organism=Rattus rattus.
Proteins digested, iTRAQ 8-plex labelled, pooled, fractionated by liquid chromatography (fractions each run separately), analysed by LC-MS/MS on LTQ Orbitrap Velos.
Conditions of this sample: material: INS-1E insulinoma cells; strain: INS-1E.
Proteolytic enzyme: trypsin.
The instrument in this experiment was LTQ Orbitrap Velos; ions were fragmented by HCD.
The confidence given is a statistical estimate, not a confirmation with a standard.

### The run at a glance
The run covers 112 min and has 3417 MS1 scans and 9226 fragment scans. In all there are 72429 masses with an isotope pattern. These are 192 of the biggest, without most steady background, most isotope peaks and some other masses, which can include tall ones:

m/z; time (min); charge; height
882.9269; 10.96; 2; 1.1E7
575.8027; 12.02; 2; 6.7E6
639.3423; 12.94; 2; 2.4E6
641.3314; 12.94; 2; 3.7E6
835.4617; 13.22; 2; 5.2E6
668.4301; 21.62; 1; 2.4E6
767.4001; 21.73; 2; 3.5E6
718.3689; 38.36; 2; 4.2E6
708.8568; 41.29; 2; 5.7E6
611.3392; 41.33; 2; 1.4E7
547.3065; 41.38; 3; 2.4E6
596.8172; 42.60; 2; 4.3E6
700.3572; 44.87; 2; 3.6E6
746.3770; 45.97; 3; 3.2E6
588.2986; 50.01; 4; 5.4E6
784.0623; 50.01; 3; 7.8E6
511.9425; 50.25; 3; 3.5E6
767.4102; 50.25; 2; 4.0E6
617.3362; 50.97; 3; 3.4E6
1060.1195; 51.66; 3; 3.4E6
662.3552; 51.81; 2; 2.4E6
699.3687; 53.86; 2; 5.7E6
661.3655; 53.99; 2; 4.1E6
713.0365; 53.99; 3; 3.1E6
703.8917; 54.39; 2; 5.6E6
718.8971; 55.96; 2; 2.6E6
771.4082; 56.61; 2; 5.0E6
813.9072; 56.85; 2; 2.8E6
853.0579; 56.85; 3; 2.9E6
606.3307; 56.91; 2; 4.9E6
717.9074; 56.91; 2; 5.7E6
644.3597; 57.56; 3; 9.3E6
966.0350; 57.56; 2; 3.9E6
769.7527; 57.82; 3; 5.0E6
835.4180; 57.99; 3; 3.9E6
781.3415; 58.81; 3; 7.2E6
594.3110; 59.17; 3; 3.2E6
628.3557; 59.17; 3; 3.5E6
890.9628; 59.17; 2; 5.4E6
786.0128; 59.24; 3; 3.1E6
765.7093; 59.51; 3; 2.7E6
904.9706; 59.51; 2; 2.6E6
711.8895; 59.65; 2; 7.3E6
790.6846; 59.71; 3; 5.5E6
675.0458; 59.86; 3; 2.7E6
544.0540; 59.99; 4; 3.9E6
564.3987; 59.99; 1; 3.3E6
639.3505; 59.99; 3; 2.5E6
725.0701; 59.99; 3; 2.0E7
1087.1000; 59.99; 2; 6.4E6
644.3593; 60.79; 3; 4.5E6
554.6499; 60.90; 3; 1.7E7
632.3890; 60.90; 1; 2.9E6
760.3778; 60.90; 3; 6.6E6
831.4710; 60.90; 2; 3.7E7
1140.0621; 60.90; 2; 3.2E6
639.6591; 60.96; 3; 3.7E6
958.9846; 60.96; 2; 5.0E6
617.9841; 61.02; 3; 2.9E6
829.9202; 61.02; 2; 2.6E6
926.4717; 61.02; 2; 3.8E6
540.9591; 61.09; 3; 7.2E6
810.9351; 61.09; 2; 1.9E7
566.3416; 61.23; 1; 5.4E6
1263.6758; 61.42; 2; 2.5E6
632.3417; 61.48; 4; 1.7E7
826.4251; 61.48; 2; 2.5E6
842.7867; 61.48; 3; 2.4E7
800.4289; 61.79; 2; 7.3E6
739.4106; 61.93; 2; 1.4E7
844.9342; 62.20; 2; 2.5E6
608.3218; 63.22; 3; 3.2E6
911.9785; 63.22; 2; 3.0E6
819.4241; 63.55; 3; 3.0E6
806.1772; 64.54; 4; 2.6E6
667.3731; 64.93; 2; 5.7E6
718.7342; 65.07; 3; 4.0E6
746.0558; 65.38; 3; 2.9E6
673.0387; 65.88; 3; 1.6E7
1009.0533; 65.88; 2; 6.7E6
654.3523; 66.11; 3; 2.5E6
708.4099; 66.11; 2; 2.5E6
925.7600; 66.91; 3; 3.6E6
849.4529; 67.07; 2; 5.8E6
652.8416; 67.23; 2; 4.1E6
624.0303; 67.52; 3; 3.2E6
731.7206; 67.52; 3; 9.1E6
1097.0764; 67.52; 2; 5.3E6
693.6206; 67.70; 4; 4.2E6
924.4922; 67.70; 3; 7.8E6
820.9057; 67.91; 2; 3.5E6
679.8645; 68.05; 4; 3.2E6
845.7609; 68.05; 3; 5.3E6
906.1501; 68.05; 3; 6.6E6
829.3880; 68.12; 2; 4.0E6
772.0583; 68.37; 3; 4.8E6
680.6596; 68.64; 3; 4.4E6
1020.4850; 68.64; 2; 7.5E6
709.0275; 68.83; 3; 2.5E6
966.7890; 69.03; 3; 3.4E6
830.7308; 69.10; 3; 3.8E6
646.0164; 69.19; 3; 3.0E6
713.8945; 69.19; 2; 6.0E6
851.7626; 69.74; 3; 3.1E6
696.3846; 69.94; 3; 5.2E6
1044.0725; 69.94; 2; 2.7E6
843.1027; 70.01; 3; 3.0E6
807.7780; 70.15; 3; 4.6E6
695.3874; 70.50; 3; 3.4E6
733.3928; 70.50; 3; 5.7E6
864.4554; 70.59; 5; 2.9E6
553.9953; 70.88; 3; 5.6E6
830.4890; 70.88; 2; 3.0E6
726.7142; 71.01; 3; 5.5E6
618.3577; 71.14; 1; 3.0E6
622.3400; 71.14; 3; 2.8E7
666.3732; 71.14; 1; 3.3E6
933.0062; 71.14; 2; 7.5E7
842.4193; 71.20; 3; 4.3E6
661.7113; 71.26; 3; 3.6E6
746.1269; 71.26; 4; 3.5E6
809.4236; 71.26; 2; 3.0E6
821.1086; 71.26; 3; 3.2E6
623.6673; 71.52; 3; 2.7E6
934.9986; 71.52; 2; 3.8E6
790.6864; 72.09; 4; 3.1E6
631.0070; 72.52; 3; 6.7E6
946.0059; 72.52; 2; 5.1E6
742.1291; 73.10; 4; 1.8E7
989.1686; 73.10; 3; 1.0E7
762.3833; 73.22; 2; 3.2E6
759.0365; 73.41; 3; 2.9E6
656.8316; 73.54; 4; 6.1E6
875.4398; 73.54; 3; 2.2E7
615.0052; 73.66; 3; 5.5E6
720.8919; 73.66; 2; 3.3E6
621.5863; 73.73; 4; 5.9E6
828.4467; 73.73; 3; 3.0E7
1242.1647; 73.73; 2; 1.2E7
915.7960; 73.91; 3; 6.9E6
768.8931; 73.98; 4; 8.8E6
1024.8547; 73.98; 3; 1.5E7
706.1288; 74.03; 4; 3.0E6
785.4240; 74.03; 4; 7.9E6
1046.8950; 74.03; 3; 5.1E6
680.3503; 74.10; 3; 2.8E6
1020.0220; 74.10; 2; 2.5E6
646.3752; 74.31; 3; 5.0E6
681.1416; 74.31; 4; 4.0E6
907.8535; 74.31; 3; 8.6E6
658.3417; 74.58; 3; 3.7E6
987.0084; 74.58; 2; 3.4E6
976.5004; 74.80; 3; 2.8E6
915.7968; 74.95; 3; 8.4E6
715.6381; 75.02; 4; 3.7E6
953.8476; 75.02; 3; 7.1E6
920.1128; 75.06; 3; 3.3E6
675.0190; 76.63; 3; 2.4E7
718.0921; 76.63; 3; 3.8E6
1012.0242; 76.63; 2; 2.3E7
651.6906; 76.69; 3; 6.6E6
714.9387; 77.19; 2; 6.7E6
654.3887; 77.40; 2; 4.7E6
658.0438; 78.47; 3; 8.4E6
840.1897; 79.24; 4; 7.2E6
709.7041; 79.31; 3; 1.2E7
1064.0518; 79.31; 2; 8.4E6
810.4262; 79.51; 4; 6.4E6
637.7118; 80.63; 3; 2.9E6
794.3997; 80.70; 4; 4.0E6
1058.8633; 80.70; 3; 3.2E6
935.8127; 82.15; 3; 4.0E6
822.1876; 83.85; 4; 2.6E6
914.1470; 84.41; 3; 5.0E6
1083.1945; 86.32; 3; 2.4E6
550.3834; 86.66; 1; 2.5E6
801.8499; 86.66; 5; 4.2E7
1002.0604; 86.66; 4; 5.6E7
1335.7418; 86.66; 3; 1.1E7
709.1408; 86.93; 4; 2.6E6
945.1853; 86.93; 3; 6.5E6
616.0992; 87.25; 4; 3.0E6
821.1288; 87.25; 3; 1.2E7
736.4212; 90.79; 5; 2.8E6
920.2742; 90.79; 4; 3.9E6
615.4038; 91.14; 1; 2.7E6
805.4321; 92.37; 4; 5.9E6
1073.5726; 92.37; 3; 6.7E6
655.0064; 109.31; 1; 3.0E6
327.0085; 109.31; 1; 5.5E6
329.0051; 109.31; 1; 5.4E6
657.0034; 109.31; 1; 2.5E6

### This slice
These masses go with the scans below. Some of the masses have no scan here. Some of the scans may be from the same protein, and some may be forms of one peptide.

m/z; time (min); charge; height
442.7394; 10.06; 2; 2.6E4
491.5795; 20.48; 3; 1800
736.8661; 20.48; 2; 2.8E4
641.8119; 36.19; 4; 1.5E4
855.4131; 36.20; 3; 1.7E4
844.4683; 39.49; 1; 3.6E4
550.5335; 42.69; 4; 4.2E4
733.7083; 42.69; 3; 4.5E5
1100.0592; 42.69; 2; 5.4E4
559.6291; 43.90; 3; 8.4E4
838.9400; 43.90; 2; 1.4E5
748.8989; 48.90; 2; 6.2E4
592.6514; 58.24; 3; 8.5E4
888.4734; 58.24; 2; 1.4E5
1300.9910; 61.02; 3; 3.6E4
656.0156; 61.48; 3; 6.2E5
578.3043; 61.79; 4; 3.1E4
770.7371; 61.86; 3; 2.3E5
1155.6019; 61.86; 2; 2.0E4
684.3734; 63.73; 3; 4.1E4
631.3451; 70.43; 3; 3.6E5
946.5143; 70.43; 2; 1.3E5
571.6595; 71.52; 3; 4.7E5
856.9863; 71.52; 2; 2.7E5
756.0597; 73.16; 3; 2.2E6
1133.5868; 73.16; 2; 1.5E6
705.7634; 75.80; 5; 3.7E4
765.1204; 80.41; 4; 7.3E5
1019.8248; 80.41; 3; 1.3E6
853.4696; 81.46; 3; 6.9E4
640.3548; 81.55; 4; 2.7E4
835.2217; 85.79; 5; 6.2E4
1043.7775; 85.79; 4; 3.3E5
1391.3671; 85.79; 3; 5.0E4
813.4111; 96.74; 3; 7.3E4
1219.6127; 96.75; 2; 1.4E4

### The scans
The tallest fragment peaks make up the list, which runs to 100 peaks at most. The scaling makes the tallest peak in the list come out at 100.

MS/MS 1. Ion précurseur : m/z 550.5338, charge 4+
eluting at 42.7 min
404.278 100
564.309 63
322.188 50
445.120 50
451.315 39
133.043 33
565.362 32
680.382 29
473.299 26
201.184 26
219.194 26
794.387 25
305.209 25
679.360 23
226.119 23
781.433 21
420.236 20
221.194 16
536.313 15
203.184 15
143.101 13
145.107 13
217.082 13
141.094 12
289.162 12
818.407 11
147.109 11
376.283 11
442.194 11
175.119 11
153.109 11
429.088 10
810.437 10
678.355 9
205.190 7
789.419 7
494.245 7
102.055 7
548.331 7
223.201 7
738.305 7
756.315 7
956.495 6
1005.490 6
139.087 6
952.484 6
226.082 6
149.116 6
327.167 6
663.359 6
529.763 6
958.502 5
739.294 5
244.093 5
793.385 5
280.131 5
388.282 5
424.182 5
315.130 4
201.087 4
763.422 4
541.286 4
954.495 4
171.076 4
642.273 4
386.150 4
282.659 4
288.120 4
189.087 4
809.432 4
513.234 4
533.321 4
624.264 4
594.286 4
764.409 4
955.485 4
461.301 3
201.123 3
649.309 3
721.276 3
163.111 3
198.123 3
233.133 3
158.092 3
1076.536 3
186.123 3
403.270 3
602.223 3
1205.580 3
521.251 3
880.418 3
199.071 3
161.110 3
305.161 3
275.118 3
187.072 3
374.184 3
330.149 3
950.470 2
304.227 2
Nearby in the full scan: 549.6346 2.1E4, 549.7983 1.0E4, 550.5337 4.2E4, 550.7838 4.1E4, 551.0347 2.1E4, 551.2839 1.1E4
Labelled peaks: 451.315: y1+ +K[iTRAQ8plex], 565.362: y2+ +N, 680.382: y3+ +D, 781.433: y4+ +T, 818.407: y12++, 404.278: b1+ +[iTRAQ8plex]-V, 564.309: b2+ +C[Carbamidomethyl], 789.419: b4+ +PQ, 1005.490: b6+ +TD, 1076.536: b7+ +A, 1205.580: b8+ +E, 548.331: y2-NH3+, 663.359: y3-NH3+, 763.422: y4-H2O+, 764.409: y4-NH3+, 376.283: a1+, 536.313: a2+, 288.120: TDA internal, 315.130: AEN internal, 327.167: PQT internal, 386.150: C[Carbamidomethyl]PQ internal, 442.194: PQTD internal, 513.234: PQTDA internal, 642.273: PQTDAE internal, 102.055: imm(E), 133.043: imm(C(cam)), 305.209: cleaved tag
Suggested sequence: [iTRAQ8plex]-VC[Carbamidomethyl]PQTDAENVTDNK[iTRAQ8plex] (confident, 99%)
From: Kinesin-like protein KIF21A (Kif21a, D3ZCG2, Rattus norvegicus)

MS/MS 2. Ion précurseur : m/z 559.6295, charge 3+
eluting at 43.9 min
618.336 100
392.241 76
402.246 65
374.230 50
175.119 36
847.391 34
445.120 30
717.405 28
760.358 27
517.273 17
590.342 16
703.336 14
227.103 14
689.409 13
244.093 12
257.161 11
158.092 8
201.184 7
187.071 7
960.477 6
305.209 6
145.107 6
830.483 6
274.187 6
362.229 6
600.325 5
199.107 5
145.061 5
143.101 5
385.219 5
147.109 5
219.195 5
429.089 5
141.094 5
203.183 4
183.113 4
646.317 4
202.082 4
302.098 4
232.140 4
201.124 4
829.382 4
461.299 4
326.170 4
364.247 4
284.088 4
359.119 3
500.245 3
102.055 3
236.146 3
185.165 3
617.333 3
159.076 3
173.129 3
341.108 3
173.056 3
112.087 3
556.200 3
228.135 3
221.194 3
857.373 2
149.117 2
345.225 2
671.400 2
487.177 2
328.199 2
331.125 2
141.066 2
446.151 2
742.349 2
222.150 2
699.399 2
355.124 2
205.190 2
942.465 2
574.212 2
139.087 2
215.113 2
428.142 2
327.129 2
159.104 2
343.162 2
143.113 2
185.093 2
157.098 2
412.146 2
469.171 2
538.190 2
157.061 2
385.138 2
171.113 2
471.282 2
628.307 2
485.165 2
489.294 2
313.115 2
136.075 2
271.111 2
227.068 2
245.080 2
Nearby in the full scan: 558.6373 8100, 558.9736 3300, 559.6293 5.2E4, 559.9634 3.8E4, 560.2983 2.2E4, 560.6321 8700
Labelled peaks: 175.119: y1+ +R, 274.187: y2+ +V, 345.225: y3+ +A, 402.246: y4+ +G, 517.273: y5+ +D, 646.317: y6+ +E, 703.336: y7+ +G, 760.358: y8+ +G, 847.391: y9+ +S, 960.477: y10+ +L, 392.241: b1+ +[iTRAQ8plex]-S, 489.294: b2+ +P, 618.336: b3+ +E, 717.405: b4+ +V, 830.483: b5+ +L, 158.092: y1-NH3+, 257.161: y2-NH3+, 328.199: y3-NH3+, 385.219: y4-NH3+, 500.245: y5-NH3+, 628.307: y6-H2O+, 343.162: y7-H2O++, 742.349: y8-H2O+, 829.382: y9-H2O+, 942.465: y10-H2O+, 471.282: b2-H2O+, 600.325: b3-H2O+, 699.399: b4-H2O+, 364.247: a1+, 461.299: a2+, 590.342: a3+, 689.409: a4+, 145.061: SG internal, 159.076: GE-CO internal, 171.113: AV internal, 173.056: DG internal, 173.129: LS-CO internal, 183.113: LS-H2O internal, 187.071: GE internal, 199.107: PE-CO internal, 201.124: LS internal, 202.082: SGG internal, 227.068: ED-H2O internal, 227.103: PE internal, 228.135: GAV internal, 244.093: GGE internal, 245.080: ED internal, 284.088: GED-H2O internal, 302.098: GED internal, 326.170: PEV internal, 331.125: SGGE internal, 359.119: GGED internal, 102.055: imm(E), 112.087: imm(R-NH3), 305.209: cleaved tag
Suggested sequence: [iTRAQ8plex]-SPEVLSGGEDGAVR (confident, 99%)
From: THO complex subunit 6 homolog (Thoc6, Q6AY87, Rattus norvegicus)

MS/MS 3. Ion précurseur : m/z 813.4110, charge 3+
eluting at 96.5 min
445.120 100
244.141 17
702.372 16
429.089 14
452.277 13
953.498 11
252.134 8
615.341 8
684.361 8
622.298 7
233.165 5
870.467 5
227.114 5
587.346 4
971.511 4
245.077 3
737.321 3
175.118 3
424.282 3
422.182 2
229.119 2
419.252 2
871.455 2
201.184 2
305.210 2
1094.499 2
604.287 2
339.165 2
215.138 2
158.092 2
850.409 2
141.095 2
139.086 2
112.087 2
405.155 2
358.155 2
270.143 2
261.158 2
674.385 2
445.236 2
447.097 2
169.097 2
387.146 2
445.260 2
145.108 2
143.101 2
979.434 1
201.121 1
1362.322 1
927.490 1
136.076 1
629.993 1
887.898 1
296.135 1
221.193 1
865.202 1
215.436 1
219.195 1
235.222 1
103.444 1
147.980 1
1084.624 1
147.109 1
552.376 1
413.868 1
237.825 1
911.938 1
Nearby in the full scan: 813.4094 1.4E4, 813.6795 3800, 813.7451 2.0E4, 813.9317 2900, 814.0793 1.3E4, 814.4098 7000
Labelled peaks: 175.118: y1+ +R, 422.182: y3+ +C[Carbamidomethyl]S, 622.298: y5+ +SI, 737.321: y6+ +D, 850.409: y7+ +I, 979.434: y8+ +E, 1094.499: y9+ +D, 604.287: y10++ +I, 452.277: b1+ +[iTRAQ8plex]-F, 615.341: b2+ +Y, 702.372: b3+ +S, 870.467: b5+ +PA, 971.511: b6+ +T, 1084.624: b7+ +I, 158.092: y1-NH3+, 244.141: y2-H2O+, 405.155: y3-NH3+, 684.361: b3-H2O+, 953.498: b6-H2O+, 424.282: a1+, 587.346: a2+, 674.385: a3+, 252.134: PAT-H2O internal, 270.143: PAT internal, 358.155: IDE internal, 112.087: imm(R-NH3), 136.076: imm(Y), 305.210: cleaved tag
Suggested sequence: [iTRAQ8plex]-FYSPATIFIDEIDSIC[Carbamidomethyl]SR (confident, 99%)
From: Katanin p60 ATPase-containing subunit A1 (Katna1, Q6E0V2, Rattus norvegicus)

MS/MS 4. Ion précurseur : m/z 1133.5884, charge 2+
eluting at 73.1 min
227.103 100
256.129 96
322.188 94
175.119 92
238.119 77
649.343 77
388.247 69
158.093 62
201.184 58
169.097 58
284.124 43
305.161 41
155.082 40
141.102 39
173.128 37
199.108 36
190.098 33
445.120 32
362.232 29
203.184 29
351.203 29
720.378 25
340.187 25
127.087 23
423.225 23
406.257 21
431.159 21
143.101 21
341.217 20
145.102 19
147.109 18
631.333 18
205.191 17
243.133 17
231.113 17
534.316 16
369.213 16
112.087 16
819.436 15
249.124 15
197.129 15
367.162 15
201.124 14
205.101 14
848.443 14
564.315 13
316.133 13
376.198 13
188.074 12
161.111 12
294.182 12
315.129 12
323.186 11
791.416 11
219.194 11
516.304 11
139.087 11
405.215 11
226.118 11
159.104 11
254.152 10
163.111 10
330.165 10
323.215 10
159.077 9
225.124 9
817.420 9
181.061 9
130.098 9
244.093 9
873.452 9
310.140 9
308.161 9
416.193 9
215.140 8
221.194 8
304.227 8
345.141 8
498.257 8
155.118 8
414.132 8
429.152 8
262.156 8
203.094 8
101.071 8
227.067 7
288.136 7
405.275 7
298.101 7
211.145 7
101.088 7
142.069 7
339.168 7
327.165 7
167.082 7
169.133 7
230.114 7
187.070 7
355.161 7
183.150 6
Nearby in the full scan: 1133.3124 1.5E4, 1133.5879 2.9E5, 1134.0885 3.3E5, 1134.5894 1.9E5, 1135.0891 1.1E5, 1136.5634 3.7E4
Labelled peaks: 175.119: y1+ +R, 322.188: y2+ +F, 564.315: y4+ +IE, 819.436: y7+ +PAS, 406.257: b1+ +[iTRAQ8plex]-T, 534.316: b2+ +Q, 649.343: b3+ +D, 720.378: b4+ +A, 791.416: b5+ +A, 848.443: b6+ +G, 158.093: y1-NH3+, 305.161: y2-NH3+, 516.304: b2-H2O+, 631.333: b3-H2O+, 226.118: AGP internal, 238.119: PAS-H2O internal, 256.129: PAS internal, 284.124: GPE internal, 315.129: QDA internal, 330.165: SIE internal, 340.187: PEL internal, 355.161: AGPE internal, 369.213: LPAS internal, 498.257: PASIE internal, 101.071: imm(Q), 112.087: imm(R-NH3), 323.186: y2+ isotope
Suggested sequence: [iTRAQ8plex]-TQDAAGPELM[Oxidation]LPASIEFR (confident, 99%)
From: Afadin (Afdn, O35889, Rattus norvegicus)

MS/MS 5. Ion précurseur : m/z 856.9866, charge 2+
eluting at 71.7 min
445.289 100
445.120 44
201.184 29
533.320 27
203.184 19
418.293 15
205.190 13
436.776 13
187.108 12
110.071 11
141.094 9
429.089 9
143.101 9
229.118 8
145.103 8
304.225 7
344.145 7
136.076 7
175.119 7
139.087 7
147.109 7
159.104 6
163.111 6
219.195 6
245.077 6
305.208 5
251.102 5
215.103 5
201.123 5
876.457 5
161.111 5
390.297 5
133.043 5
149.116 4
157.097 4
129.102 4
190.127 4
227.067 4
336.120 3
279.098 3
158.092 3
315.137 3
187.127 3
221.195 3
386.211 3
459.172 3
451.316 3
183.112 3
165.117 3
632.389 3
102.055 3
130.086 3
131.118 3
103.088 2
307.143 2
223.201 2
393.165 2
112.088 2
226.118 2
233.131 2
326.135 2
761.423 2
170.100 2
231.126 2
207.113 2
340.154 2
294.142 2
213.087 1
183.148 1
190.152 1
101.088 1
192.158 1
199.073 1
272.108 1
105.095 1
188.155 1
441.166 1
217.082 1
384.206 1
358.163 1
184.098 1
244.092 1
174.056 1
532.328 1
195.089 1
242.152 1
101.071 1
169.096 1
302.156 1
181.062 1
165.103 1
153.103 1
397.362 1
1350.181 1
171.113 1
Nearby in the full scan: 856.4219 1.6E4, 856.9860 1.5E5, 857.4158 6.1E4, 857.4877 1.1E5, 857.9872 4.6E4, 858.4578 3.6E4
Labelled peaks: 451.316: y1+ +K[iTRAQ8plex], 418.293: b1+ +[iTRAQ8plex]-I, 533.320: b2+ +D, 632.389: b3+ +V, 761.423: b4+ +E, 876.457: b5+ +D, 390.297: a1+, 102.055: imm(E), 133.043: imm(C(cam)), 305.208: cleaved tag
Suggested sequence: [iTRAQ8plex]-IDVEDILC[Carbamidomethyl]K[iTRAQ8plex] (fairly confident, 90%)
From: TBC1 domain family member 15 (Tbc1d15, A6IGK4, Rattus norvegicus)

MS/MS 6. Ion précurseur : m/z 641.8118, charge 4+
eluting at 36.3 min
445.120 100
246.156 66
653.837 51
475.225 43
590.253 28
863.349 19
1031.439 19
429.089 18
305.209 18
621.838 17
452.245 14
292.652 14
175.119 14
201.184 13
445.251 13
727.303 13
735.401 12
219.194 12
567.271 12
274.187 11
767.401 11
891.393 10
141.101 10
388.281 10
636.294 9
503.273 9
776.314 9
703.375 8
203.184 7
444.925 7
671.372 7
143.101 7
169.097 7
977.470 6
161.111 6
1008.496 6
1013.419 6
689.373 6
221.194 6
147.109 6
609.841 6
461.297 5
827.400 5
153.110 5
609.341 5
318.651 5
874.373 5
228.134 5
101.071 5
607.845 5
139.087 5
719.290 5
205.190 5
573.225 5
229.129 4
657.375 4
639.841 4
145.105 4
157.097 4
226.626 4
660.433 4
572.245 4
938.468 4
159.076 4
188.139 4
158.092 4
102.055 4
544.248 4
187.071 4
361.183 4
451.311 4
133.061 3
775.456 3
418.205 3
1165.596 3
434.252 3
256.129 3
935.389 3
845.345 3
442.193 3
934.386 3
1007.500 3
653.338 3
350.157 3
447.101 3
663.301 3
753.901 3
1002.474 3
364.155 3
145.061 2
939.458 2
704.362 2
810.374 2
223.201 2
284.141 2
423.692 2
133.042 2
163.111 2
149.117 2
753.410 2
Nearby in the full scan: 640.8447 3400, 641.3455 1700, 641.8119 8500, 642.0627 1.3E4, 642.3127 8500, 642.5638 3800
Labelled peaks: 175.119: y1+ +R, 246.156: y2+ +A, 361.183: y3+ +D, 418.205: y4+ +G, 475.225: y5+ +G, 590.253: y6+ +N[Deamidated], 719.290: y7+ +E, 776.314: y8+ +G, 863.349: y9+ +S, 934.386: y10+ +A, 1031.439: y11+ +P, 452.245: b1+ +[iTRAQ8plex]-M[Oxidation], 567.271: b2+ +D, 727.303: b3+ +C[Carbamidomethyl], 874.373: b4+ +F, 653.837: b5++ +K[iTRAQ8plex], 703.375: b6++ +V, 767.401: b7++ +Q, 158.092: y1-NH3+, 229.129: y2-NH3+, 572.245: y6-H2O+, 573.225: y6-NH3+, 845.345: y9-H2O+, 1013.419: y11-H2O+, 503.273: b2-CH4SO+, 663.301: b3-CH4SO+, 810.374: b4-CH4SO+, 141.101: PA-CO internal, 145.061: SG internal, 159.076: AS internal, 169.097: PA internal, 187.071: GE internal, 228.134: VQ internal, 256.129: PAS internal, 442.193: PASGE internal, 660.433: K[iTRAQ8plex]VQ internal, 101.071: imm(Q), 102.055: imm(E), 133.042: imm(C(cam)), 305.209: cleaved tag, 935.389: y10+ isotope
Suggested sequence: [iTRAQ8plex]-M[Oxidation]DC[Carbamidomethyl]FK[iTRAQ8plex]VQPASGEN[Deamidated]GGDAR (confident, 99%)
From: Oxysterol-binding protein (Osbp, D4A9D8, Rattus norvegicus)

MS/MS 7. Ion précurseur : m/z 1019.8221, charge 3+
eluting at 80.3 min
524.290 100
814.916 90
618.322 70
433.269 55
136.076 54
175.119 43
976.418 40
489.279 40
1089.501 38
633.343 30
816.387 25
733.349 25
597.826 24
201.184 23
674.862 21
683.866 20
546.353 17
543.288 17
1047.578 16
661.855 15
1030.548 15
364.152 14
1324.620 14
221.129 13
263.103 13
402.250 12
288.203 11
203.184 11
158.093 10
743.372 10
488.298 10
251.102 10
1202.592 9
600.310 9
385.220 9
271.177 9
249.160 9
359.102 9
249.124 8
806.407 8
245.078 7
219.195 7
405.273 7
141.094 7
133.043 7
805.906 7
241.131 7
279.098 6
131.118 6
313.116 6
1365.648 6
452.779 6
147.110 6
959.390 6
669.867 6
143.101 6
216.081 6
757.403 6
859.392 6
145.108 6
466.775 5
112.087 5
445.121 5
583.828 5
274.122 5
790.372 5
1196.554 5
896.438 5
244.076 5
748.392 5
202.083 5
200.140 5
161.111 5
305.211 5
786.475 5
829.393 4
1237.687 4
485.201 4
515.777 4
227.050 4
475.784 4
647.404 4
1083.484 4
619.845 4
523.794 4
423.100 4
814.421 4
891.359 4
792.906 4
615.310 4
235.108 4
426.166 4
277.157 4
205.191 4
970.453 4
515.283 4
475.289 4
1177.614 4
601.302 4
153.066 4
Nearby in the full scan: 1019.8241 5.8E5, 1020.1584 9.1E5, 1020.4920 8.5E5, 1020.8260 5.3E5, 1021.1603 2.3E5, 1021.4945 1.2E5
Labelled peaks: 175.119: y1+ +R, 288.203: y2+ +L, 402.250: y3+ +N, 489.279: y4+ +S, 618.322: y5+ +E, 733.349: y6+ +D, 433.269: b1+ +[iTRAQ8plex]-Q, 546.353: b2+ +I, 647.404: b3+ +T, 466.775: b5++ +RE, 1047.578: b6+ +D, 524.290: b6++, 597.826: b7++ +F, 633.343: b8++ +A, 683.866: b9++ +T, 757.403: b10++ +F, 814.916: b11++ +D, 158.093: y1-NH3+, 271.177: y2-NH3+, 385.220: y3-NH3+, 600.310: y5-H2O+, 816.387: y7-CH4SO+, 976.418: y8-CH4SO+, 1089.501: y9-CH4SO+, 1202.592: y10-CH4SO+, 1365.648: y11-CH4SO+, 786.475: b4-NH3+, 1030.548: b6-NH3+, 515.283: b6-H2O++, 515.777: b6-NH3++, 1177.614: b7-NH3+, 674.862: b9-H2O++, 748.392: b10-H2O++, 805.906: b11-H2O++, 806.407: b11-NH3++, 405.273: a1+, 202.083: SN internal, 221.129: TF-CO internal, 235.108: DF-CO internal, 245.078: ED internal, 249.124: TF internal, 249.160: YI-CO internal, 251.102: DY-CO internal, 263.103: DF internal, 274.122: LC[Carbamidomethyl] internal, 277.157: YI internal, 279.098: DY internal, 364.152: TFD internal, 423.100: C[Carbamidomethyl]M[Oxidation]D internal, 426.166: FDY internal, 112.087: imm(R-NH3), 133.043: imm(C(cam)), 136.076: imm(Y), 305.211: cleaved tag
Suggested sequence: [iTRAQ8plex]-QITREDFATFDYILC[Carbamidomethyl]M[Oxidation]DESNLR (confident, 99%)
From: Low molecular weight phosphotyrosine protein phosphatase (Acp1, P41498, Rattus norvegicus)

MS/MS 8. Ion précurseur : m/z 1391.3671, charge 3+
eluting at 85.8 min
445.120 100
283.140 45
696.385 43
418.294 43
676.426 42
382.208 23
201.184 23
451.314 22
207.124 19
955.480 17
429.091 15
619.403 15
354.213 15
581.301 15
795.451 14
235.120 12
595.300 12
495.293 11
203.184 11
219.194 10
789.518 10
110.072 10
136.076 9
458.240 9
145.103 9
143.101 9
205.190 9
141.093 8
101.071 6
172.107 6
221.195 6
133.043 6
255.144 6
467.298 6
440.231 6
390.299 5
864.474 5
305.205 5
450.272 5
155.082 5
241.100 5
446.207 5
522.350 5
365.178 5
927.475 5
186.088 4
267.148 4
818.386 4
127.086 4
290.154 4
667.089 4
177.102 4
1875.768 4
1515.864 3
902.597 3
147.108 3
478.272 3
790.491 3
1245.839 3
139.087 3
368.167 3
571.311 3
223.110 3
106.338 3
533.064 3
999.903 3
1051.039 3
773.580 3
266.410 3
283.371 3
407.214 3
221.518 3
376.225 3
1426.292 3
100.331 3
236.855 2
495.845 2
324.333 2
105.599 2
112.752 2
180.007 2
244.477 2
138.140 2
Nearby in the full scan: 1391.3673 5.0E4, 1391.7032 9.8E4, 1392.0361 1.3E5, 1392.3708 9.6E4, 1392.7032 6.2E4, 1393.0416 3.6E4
Labelled peaks: 451.314: y1+ +K[iTRAQ8plex], 522.350: y2+ +A, 619.403: y3+ +P, 676.426: y4+ +G, 789.518: y5+ +I, 902.597: y6+ +L, 418.294: b1+ +[iTRAQ8plex]-L, 696.385: b3+ +YD, 795.451: b4+ +V, 955.480: b5+ +C[Carbamidomethyl], 595.300: b7++ +PH, 390.299: a1+, 927.475: a5+, 283.140: PGQ internal, 382.208: PGQV internal, 446.207: YPGQ internal, 495.293: PGQVL internal, 101.071: imm(Q), 110.072: imm(H), 133.043: imm(C(cam)), 136.076: imm(Y)
Suggested sequence: [iTRAQ8plex]-LYDVC[Carbamidomethyl]PHVSDSGLFFDDSYGFYPGQVLIGPAK[iTRAQ8plex] (fairly confident, 90%)
From: (E3-independent) E2 ubiquitin-conjugating enzyme (Ube2o, A0A8I6A0W6, Rattus norvegicus)

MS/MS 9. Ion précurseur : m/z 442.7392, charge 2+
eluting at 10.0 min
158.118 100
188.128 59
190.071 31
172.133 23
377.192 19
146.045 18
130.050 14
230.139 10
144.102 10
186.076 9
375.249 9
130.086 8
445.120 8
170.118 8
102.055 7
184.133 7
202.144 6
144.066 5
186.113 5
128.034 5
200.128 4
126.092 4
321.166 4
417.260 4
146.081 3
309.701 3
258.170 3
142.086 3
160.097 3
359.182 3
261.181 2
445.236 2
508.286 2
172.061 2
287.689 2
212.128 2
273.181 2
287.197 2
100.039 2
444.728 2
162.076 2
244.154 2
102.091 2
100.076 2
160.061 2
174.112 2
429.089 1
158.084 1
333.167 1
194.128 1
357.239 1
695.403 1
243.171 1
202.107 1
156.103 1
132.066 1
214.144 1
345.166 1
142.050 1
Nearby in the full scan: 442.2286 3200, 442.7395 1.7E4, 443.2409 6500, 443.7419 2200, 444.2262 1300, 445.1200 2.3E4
Labelled peaks: nothing assigned
Suggested sequence: not identified

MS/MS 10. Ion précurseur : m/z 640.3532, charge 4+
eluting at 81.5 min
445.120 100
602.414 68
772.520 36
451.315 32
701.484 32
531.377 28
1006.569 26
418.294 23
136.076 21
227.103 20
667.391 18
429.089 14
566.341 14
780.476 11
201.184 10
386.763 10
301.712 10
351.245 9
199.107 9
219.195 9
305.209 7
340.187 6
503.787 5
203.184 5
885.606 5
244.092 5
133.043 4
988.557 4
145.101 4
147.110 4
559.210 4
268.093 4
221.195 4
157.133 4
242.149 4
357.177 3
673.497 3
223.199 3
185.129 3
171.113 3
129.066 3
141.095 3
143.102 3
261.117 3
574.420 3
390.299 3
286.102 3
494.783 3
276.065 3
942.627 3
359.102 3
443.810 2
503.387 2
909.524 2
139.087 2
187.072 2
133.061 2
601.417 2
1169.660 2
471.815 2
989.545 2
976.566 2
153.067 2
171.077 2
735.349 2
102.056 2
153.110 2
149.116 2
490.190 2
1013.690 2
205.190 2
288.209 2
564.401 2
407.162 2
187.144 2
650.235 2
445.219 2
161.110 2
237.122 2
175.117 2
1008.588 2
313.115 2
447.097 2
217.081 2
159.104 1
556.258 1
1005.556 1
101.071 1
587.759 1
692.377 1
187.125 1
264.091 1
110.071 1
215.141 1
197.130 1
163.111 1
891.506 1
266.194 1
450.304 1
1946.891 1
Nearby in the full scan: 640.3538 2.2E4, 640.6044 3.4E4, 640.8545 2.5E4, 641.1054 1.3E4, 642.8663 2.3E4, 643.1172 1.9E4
Labelled peaks: 451.315: y1+ +K[iTRAQ8plex], 566.341: y2+ +D, 667.391: y3+ +T, 780.476: y4+ +L, 909.524: y5+ +E, 1006.569: y6+ +P, 503.787: y6++, 418.294: b1+ +[iTRAQ8plex]-L, 531.377: b2+ +L, 602.414: b3+ +A, 701.484: b4+ +V, 772.520: b5+ +A, 885.606: b6+ +I, 942.627: b7+ +G, 891.506: y5-H2O+, 988.557: y6-H2O+, 989.545: y6-NH3+, 494.783: y6-H2O++, 390.299: a1+, 503.387: a2+, 574.420: a3+, 673.497: a4+, 101.071: GA-CO internal, 129.066: GA internal, 157.133: LA-CO internal, 171.113: AV internal, 185.129: LA internal, 187.072: AD internal, 187.144: LT-CO internal, 197.130: LT-H2O internal, 199.107: PE-CO internal, 215.141: LT internal, 217.081: TD internal, 227.103: PE internal, 242.149: AVA internal, 244.092: GAD internal, 276.065: DC[Carbamidomethyl] internal, 340.187: PEL internal, 357.177: IGAD internal, 556.258: PELTD internal, 102.056: imm(E), 133.043: imm(C(cam)), 136.076: imm(Y), 305.209: cleaved tag
Suggested sequence: [iTRAQ8plex]-LLAVAIGADC[Carbamidomethyl]TYPELTDK[iTRAQ8plex] (confident, 99%)
From: DIS3 homolog, exosome endoribonuclease and 3'-5' exoribonuclease (Dis3, F7EPZ4, Rattus norvegicus)

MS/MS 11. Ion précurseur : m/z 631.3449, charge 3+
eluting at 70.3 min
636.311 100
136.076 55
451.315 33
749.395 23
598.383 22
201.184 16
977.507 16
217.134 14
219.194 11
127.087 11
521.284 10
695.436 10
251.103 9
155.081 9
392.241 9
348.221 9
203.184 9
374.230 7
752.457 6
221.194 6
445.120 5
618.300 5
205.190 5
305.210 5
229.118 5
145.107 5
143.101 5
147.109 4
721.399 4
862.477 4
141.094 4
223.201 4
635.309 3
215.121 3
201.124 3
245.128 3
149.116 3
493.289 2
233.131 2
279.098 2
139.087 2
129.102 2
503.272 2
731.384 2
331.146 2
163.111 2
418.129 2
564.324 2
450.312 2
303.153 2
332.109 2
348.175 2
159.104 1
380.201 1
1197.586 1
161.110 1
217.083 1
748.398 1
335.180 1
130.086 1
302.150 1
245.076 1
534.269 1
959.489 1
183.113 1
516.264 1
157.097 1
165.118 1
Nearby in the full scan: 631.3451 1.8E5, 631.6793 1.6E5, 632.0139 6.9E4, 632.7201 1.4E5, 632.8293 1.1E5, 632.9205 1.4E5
Labelled peaks: 451.315: y1+ +K[iTRAQ8plex], 598.383: y2+ +F, 695.436: y3+ +P, 348.221: y3++, 752.457: y4+ +G, 392.241: b1+ +[iTRAQ8plex]-S, 521.284: b2+ +E, 636.311: b3+ +D, 749.395: b4+ +I, 862.477: b5+ +L, 977.507: b6+ +D, 1197.586: b8+ +YG, 503.272: b2-H2O+, 618.300: b3-H2O+, 731.384: b4-H2O+, 959.489: b6-H2O+, 493.289: a2+, 721.399: a4+, 127.087: GP-CO internal, 155.081: GP internal, 201.124: DI-CO internal, 217.083: ED-CO internal, 217.134: PF-CO internal, 229.118: DI internal, 245.076: ED internal, 245.128: PF internal, 251.103: DY-CO internal, 279.098: DY internal, 302.150: GPF internal, 136.076: imm(Y), 305.210: cleaved tag
Suggested sequence: [iTRAQ8plex]-SEDILDYGPFK[iTRAQ8plex] (confident, 99%)
From: Dolichyl-diphosphooligosaccharide--protein glycosyltransferase subunit 1 (Rpn1, P07153, Rattus norvegicus)

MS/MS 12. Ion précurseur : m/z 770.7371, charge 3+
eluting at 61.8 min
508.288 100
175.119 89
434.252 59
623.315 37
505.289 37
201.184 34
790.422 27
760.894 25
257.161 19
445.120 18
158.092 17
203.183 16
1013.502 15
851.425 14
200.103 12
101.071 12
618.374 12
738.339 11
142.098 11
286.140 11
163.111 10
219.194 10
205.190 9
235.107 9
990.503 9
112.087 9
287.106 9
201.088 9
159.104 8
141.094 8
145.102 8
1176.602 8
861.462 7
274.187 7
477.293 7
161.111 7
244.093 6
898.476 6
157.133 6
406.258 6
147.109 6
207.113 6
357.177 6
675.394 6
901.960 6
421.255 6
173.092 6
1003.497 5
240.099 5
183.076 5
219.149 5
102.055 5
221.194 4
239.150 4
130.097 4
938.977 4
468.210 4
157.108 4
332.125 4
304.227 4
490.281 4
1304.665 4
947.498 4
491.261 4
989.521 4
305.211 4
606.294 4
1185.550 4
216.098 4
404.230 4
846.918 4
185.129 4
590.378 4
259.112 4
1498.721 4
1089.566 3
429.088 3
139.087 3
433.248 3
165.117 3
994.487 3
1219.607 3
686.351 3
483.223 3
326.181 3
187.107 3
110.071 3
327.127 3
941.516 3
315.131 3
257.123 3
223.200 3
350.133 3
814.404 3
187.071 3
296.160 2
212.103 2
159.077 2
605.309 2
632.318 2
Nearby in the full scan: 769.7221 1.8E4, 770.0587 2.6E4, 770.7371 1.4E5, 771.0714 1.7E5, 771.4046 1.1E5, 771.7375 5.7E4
Labelled peaks: 175.119: y1+ +R, 274.187: y2+ +V, 421.255: y3+ +F, 508.288: y4+ +S, 623.315: y5+ +D, 738.339: y6+ +D, 851.425: y7+ +L, 760.894: y13++, 846.918: y15++ +GD, 938.977: y17++ +AL, 434.252: b1+ +[iTRAQ8plex]-E, 505.289: b2+ +A, 618.374: b3+ +L, 675.394: b4+ +G, 790.422: b5+ +D, 861.462: b6+ +A, 989.521: b7+ +Q, 901.960: b14++, 157.108: y1-H2O+, 158.092: y1-NH3+, 257.161: y2-NH3+, 404.230: y3-NH3+, 490.281: y4-H2O+, 491.261: y4-NH3+, 605.309: y5-H2O+, 606.294: y5-NH3+, 990.503: y8-NH3+, 1089.566: y9-NH3+, 1176.602: y10-NH3+, 1304.665: y11-NH3+, 406.258: a1+, 477.293: a2+, 590.378: a3+, 157.133: AL-CO internal, 159.077: DA-CO internal, 185.129: AL internal, 187.071: DA internal, 187.107: SV internal, 200.103: AQ internal, 207.113: SF-CO internal, 216.098: QS internal, 235.107: SF internal, 244.093: GDA internal, 257.123: QQ internal, 286.140: LGD internal, 315.131: DAQ internal, 332.125: DSF-H2O internal, 350.133: DSF internal, 357.177: ALGD internal, 101.071: imm(Q), 102.055: imm(E), 112.087: imm(R-NH3), 305.211: cleaved tag
Suggested sequence: [iTRAQ8plex]-EALGDAQQSVRLDDSFVR (confident, 99%)
From: DnaJ homolog subfamily C member 7 (Dnajc7, A0A0G2K435, Rattus norvegicus)

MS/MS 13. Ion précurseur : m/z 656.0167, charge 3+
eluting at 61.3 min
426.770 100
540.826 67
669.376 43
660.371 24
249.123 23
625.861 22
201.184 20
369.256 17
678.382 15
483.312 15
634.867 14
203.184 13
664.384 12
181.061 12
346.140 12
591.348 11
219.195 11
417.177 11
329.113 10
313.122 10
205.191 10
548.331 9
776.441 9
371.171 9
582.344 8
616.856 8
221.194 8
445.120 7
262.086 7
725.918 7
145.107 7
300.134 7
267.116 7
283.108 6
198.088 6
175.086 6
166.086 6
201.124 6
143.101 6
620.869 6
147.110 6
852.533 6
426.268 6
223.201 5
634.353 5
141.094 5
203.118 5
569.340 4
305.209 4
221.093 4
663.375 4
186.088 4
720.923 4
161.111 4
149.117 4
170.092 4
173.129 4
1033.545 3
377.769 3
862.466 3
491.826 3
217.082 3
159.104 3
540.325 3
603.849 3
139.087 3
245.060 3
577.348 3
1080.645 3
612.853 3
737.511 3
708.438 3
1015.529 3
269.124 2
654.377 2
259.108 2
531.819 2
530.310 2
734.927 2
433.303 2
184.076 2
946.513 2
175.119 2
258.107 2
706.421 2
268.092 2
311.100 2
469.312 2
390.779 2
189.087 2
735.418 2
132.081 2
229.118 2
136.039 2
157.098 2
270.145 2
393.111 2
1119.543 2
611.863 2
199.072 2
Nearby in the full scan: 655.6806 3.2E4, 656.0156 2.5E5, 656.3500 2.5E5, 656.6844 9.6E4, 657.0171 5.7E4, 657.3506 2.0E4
Labelled peaks: nothing assigned
Suggested sequence: no reliable match

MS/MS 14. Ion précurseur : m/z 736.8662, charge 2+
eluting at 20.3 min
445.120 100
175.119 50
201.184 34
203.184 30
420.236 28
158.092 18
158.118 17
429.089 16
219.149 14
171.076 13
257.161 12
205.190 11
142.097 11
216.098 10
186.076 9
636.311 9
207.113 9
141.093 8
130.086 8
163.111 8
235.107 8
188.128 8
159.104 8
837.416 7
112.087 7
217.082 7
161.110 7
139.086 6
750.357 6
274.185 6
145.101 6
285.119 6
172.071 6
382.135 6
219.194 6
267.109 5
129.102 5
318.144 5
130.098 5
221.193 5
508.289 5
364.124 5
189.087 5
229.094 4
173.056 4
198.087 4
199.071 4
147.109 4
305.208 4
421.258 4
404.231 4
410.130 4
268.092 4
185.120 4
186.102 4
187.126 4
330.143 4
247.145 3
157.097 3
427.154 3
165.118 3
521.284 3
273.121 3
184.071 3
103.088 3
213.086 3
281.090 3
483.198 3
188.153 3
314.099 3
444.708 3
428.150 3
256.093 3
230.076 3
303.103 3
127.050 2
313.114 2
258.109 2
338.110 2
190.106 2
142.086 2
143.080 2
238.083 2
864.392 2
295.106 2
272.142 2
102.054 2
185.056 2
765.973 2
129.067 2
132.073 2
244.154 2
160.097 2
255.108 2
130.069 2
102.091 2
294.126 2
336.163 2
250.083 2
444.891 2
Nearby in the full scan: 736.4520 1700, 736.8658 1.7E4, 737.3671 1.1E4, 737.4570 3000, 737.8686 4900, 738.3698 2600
Labelled peaks: 175.119: y1+ +R, 274.185: y2+ +V, 421.258: y3+ +F, 508.289: y4+ +S, 837.416: y8+, 420.236: b1+ +[iTRAQ8plex]-D, 521.284: b2+ +T, 636.311: b3+ +D, 750.357: b5+ +GG, 864.392: b6+ +N, 158.092: y1-NH3+, 257.161: y2-NH3+, 404.231: y3-NH3+, 229.094: GGN internal, 230.076: DGG internal, 255.108: GNT-H2O internal, 273.121: GNT internal, 330.143: GGNT internal, 112.087: imm(R-NH3), 305.208: cleaved tag
Suggested sequence: [iTRAQ8plex]-DTDGGNTSFVR (confident, 99%)
From: Apoptotic protease-activating factor 1 (Apaf1, Q9EPV5, Rattus norvegicus)

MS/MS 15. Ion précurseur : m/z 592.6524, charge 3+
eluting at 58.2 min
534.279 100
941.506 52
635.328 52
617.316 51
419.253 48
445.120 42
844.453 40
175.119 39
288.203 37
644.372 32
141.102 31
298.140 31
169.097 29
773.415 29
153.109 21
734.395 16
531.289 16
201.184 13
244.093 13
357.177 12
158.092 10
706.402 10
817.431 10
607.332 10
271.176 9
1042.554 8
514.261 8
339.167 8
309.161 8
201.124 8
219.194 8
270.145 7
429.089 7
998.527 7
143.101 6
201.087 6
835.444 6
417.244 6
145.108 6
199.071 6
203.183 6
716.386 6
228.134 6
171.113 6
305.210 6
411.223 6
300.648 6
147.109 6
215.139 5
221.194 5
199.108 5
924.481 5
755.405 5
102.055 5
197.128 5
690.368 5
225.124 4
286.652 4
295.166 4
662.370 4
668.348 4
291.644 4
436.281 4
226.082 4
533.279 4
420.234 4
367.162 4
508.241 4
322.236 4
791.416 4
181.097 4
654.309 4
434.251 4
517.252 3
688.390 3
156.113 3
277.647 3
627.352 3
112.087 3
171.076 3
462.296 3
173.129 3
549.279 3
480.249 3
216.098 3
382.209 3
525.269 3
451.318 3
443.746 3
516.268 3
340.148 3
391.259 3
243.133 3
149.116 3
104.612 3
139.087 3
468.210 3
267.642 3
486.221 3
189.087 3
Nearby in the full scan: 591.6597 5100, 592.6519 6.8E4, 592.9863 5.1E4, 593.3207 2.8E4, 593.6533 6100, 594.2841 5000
Labelled peaks: 175.119: y1+ +R, 288.203: y2+ +L, 417.244: y3+ +E, 531.289: y4+ +N, 644.372: y5+ +L, 773.415: y6+ +E, 844.453: y7+ +A, 941.506: y8+ +P, 1042.554: y9+ +T, 419.253: b1+ +[iTRAQ8plex]-N, 534.279: b2+ +D, 635.328: b3+ +T, 734.395: b4+ +V, 835.444: b5+ +T, 158.092: y1-NH3+, 271.176: y2-NH3+, 514.261: y4-NH3+, 627.352: y5-NH3+, 755.405: y6-H2O+, 924.481: y8-NH3+, 516.268: b2-H2O+, 517.252: b2-NH3+, 617.316: b3-H2O+, 716.386: b4-H2O+, 817.431: b5-H2O+, 391.259: a1+, 607.332: a3+, 706.402: a4+, 141.102: PA-CO internal, 169.097: PA internal, 171.113: TP-CO internal, 173.129: TV-CO internal, 181.097: TP-H2O internal, 199.108: TP internal, 201.087: AE internal, 201.124: TV internal, 215.139: EL-CO internal, 216.098: NE-CO internal, 225.124: EL-H2O internal, 226.082: NE-H2O internal, 228.134: LN internal, 243.133: EL internal, 244.093: NE internal, 270.145: TPA internal, 298.140: PAE internal, 339.167: ELN-H2O internal, 357.177: ELN internal, 411.223: PAEL internal, 486.221: ELNE internal, 525.269: PAELN internal, 654.309: PAELNE internal, 102.055: imm(E), 112.087: imm(R-NH3), 305.210: cleaved tag
Suggested sequence: [iTRAQ8plex]-NDTVTPAELNELR (confident, 99%)
From: Phosphatidylinositol 4-kinase alpha (Pi4ka, O08662, Rattus norvegicus)

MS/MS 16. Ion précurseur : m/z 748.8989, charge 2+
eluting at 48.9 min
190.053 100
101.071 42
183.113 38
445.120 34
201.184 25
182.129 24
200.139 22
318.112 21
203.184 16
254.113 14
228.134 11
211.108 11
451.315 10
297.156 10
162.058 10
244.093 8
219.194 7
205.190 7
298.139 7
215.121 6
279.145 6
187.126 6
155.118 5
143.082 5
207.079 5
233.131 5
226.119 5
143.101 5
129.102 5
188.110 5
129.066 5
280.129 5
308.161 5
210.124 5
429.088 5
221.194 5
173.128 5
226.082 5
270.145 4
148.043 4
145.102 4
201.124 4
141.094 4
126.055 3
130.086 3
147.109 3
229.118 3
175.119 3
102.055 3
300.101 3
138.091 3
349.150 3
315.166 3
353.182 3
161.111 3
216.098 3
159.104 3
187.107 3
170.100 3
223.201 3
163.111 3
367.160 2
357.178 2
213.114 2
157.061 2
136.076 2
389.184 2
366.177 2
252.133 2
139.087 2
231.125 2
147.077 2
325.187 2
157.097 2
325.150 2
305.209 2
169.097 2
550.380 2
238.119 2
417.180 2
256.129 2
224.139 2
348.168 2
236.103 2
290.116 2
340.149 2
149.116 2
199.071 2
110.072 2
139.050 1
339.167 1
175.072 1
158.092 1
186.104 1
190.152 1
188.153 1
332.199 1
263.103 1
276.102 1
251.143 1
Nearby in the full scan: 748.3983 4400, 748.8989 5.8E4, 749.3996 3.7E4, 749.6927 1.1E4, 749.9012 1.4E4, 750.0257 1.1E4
Labelled peaks: 451.315: y1+ +K[iTRAQ8plex], 190.053: b1+ +[Acetyl]-M[Oxidation], 318.112: b2+ +Q, 417.180: b3+ +V, 254.113: b2-CH4SO+, 300.101: b2-H2O+, 353.182: b3-CH4SO+, 162.058: a1+, 290.116: a2+, 389.184: a3+, 297.156: QVS-H2O internal, 315.166: QVS internal, 339.167: LNE-H2O internal, 357.178: LNE internal, 101.071: imm(Q), 102.055: imm(E), 305.209: cleaved tag
Suggested sequence: [Acetyl]-M[Oxidation]QVSSLNEVK[iTRAQ8plex] (fairly confident, 95%)
From: Nucleolar protein 10 (Nol10, Q66H99, Rattus norvegicus)

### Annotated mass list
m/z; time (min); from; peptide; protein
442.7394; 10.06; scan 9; unlabelled; -
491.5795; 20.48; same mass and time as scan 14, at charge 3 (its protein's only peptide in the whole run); [iTRAQ8plex]-DTDGGNTSFVR; Apaf1 (rests on one peptide)
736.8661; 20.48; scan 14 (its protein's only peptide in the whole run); [iTRAQ8plex]-DTDGGNTSFVR; Apaf1 (rests on one peptide)
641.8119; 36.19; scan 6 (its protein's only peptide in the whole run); [iTRAQ8plex]-M[Oxidation]DC[Carbamidomethyl]FK[iTRAQ8plex]VQPASGEN[Deamidated]GGDAR; Osbp (rests on one peptide)
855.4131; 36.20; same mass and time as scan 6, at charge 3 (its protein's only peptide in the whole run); [iTRAQ8plex]-M[Oxidation]DC[Carbamidomethyl]FK[iTRAQ8plex]VQPASGEN[Deamidated]GGDAR; Osbp (rests on one peptide)
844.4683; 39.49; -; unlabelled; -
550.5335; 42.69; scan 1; [iTRAQ8plex]-VC[Carbamidomethyl]PQTDAENVTDNK[iTRAQ8plex]; Kif21a
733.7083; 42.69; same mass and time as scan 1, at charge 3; [iTRAQ8plex]-VC[Carbamidomethyl]PQTDAENVTDNK[iTRAQ8plex]; Kif21a
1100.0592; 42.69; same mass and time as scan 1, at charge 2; [iTRAQ8plex]-VC[Carbamidomethyl]PQTDAENVTDNK[iTRAQ8plex]; Kif21a
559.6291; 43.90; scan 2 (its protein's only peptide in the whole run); [iTRAQ8plex]-SPEVLSGGEDGAVR; Thoc6 (rests on one peptide)
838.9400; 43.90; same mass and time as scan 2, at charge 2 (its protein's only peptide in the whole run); [iTRAQ8plex]-SPEVLSGGEDGAVR; Thoc6 (rests on one peptide)
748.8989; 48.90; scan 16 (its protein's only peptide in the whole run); [Acetyl]-M[Oxidation]QVSSLNEVK[iTRAQ8plex]; Nol10 (rests on one peptide)
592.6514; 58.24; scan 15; [iTRAQ8plex]-NDTVTPAELNELR; Pi4ka
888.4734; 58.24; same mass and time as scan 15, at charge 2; [iTRAQ8plex]-NDTVTPAELNELR; Pi4ka
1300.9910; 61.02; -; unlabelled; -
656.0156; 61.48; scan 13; unlabelled; -
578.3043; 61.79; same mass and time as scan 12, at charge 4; [iTRAQ8plex]-EALGDAQQSVRLDDSFVR; Dnajc7
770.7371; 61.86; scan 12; [iTRAQ8plex]-EALGDAQQSVRLDDSFVR; Dnajc7
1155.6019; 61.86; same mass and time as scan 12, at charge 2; [iTRAQ8plex]-EALGDAQQSVRLDDSFVR; Dnajc7
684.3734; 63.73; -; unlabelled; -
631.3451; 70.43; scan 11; [iTRAQ8plex]-SEDILDYGPFK[iTRAQ8plex]; Rpn1
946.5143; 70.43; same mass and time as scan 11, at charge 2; [iTRAQ8plex]-SEDILDYGPFK[iTRAQ8plex]; Rpn1
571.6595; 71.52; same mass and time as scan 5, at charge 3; [iTRAQ8plex]-IDVEDILC[Carbamidomethyl]K[iTRAQ8plex]; Tbc1d15
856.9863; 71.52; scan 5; [iTRAQ8plex]-IDVEDILC[Carbamidomethyl]K[iTRAQ8plex]; Tbc1d15
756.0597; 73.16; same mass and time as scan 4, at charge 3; [iTRAQ8plex]-TQDAAGPELM[Oxidation]LPASIEFR; Afdn
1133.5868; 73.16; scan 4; [iTRAQ8plex]-TQDAAGPELM[Oxidation]LPASIEFR; Afdn
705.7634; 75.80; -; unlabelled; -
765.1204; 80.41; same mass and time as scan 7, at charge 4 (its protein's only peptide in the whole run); [iTRAQ8plex]-QITREDFATFDYILC[Carbamidomethyl]M[Oxidation]DESNLR; Acp1 (rests on one peptide)
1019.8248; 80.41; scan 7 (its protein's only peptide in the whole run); [iTRAQ8plex]-QITREDFATFDYILC[Carbamidomethyl]M[Oxidation]DESNLR; Acp1 (rests on one peptide)
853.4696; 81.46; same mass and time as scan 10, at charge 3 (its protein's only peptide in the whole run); [iTRAQ8plex]-LLAVAIGADC[Carbamidomethyl]TYPELTDK[iTRAQ8plex]; Dis3 (rests on one peptide)
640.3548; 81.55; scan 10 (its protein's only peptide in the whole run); [iTRAQ8plex]-LLAVAIGADC[Carbamidomethyl]TYPELTDK[iTRAQ8plex]; Dis3 (rests on one peptide)
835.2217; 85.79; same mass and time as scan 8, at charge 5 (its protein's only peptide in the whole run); [iTRAQ8plex]-LYDVC[Carbamidomethyl]PHVSDSGLFFDDSYGFYPGQVLIGPAK[iTRAQ8plex]; Ube2o (rests on one peptide)
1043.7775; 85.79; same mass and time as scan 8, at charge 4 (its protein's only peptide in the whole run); [iTRAQ8plex]-LYDVC[Carbamidomethyl]PHVSDSGLFFDDSYGFYPGQVLIGPAK[iTRAQ8plex]; Ube2o (rests on one peptide)
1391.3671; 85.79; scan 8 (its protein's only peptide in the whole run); [iTRAQ8plex]-LYDVC[Carbamidomethyl]PHVSDSGLFFDDSYGFYPGQVLIGPAK[iTRAQ8plex]; Ube2o (rests on one peptide)
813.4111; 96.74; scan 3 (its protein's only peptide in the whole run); [iTRAQ8plex]-FYSPATIFIDEIDSIC[Carbamidomethyl]SR; Katna1 (rests on one peptide)
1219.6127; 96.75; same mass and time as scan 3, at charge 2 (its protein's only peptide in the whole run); [iTRAQ8plex]-FYSPATIFIDEIDSIC[Carbamidomethyl]SR; Katna1 (rests on one peptide)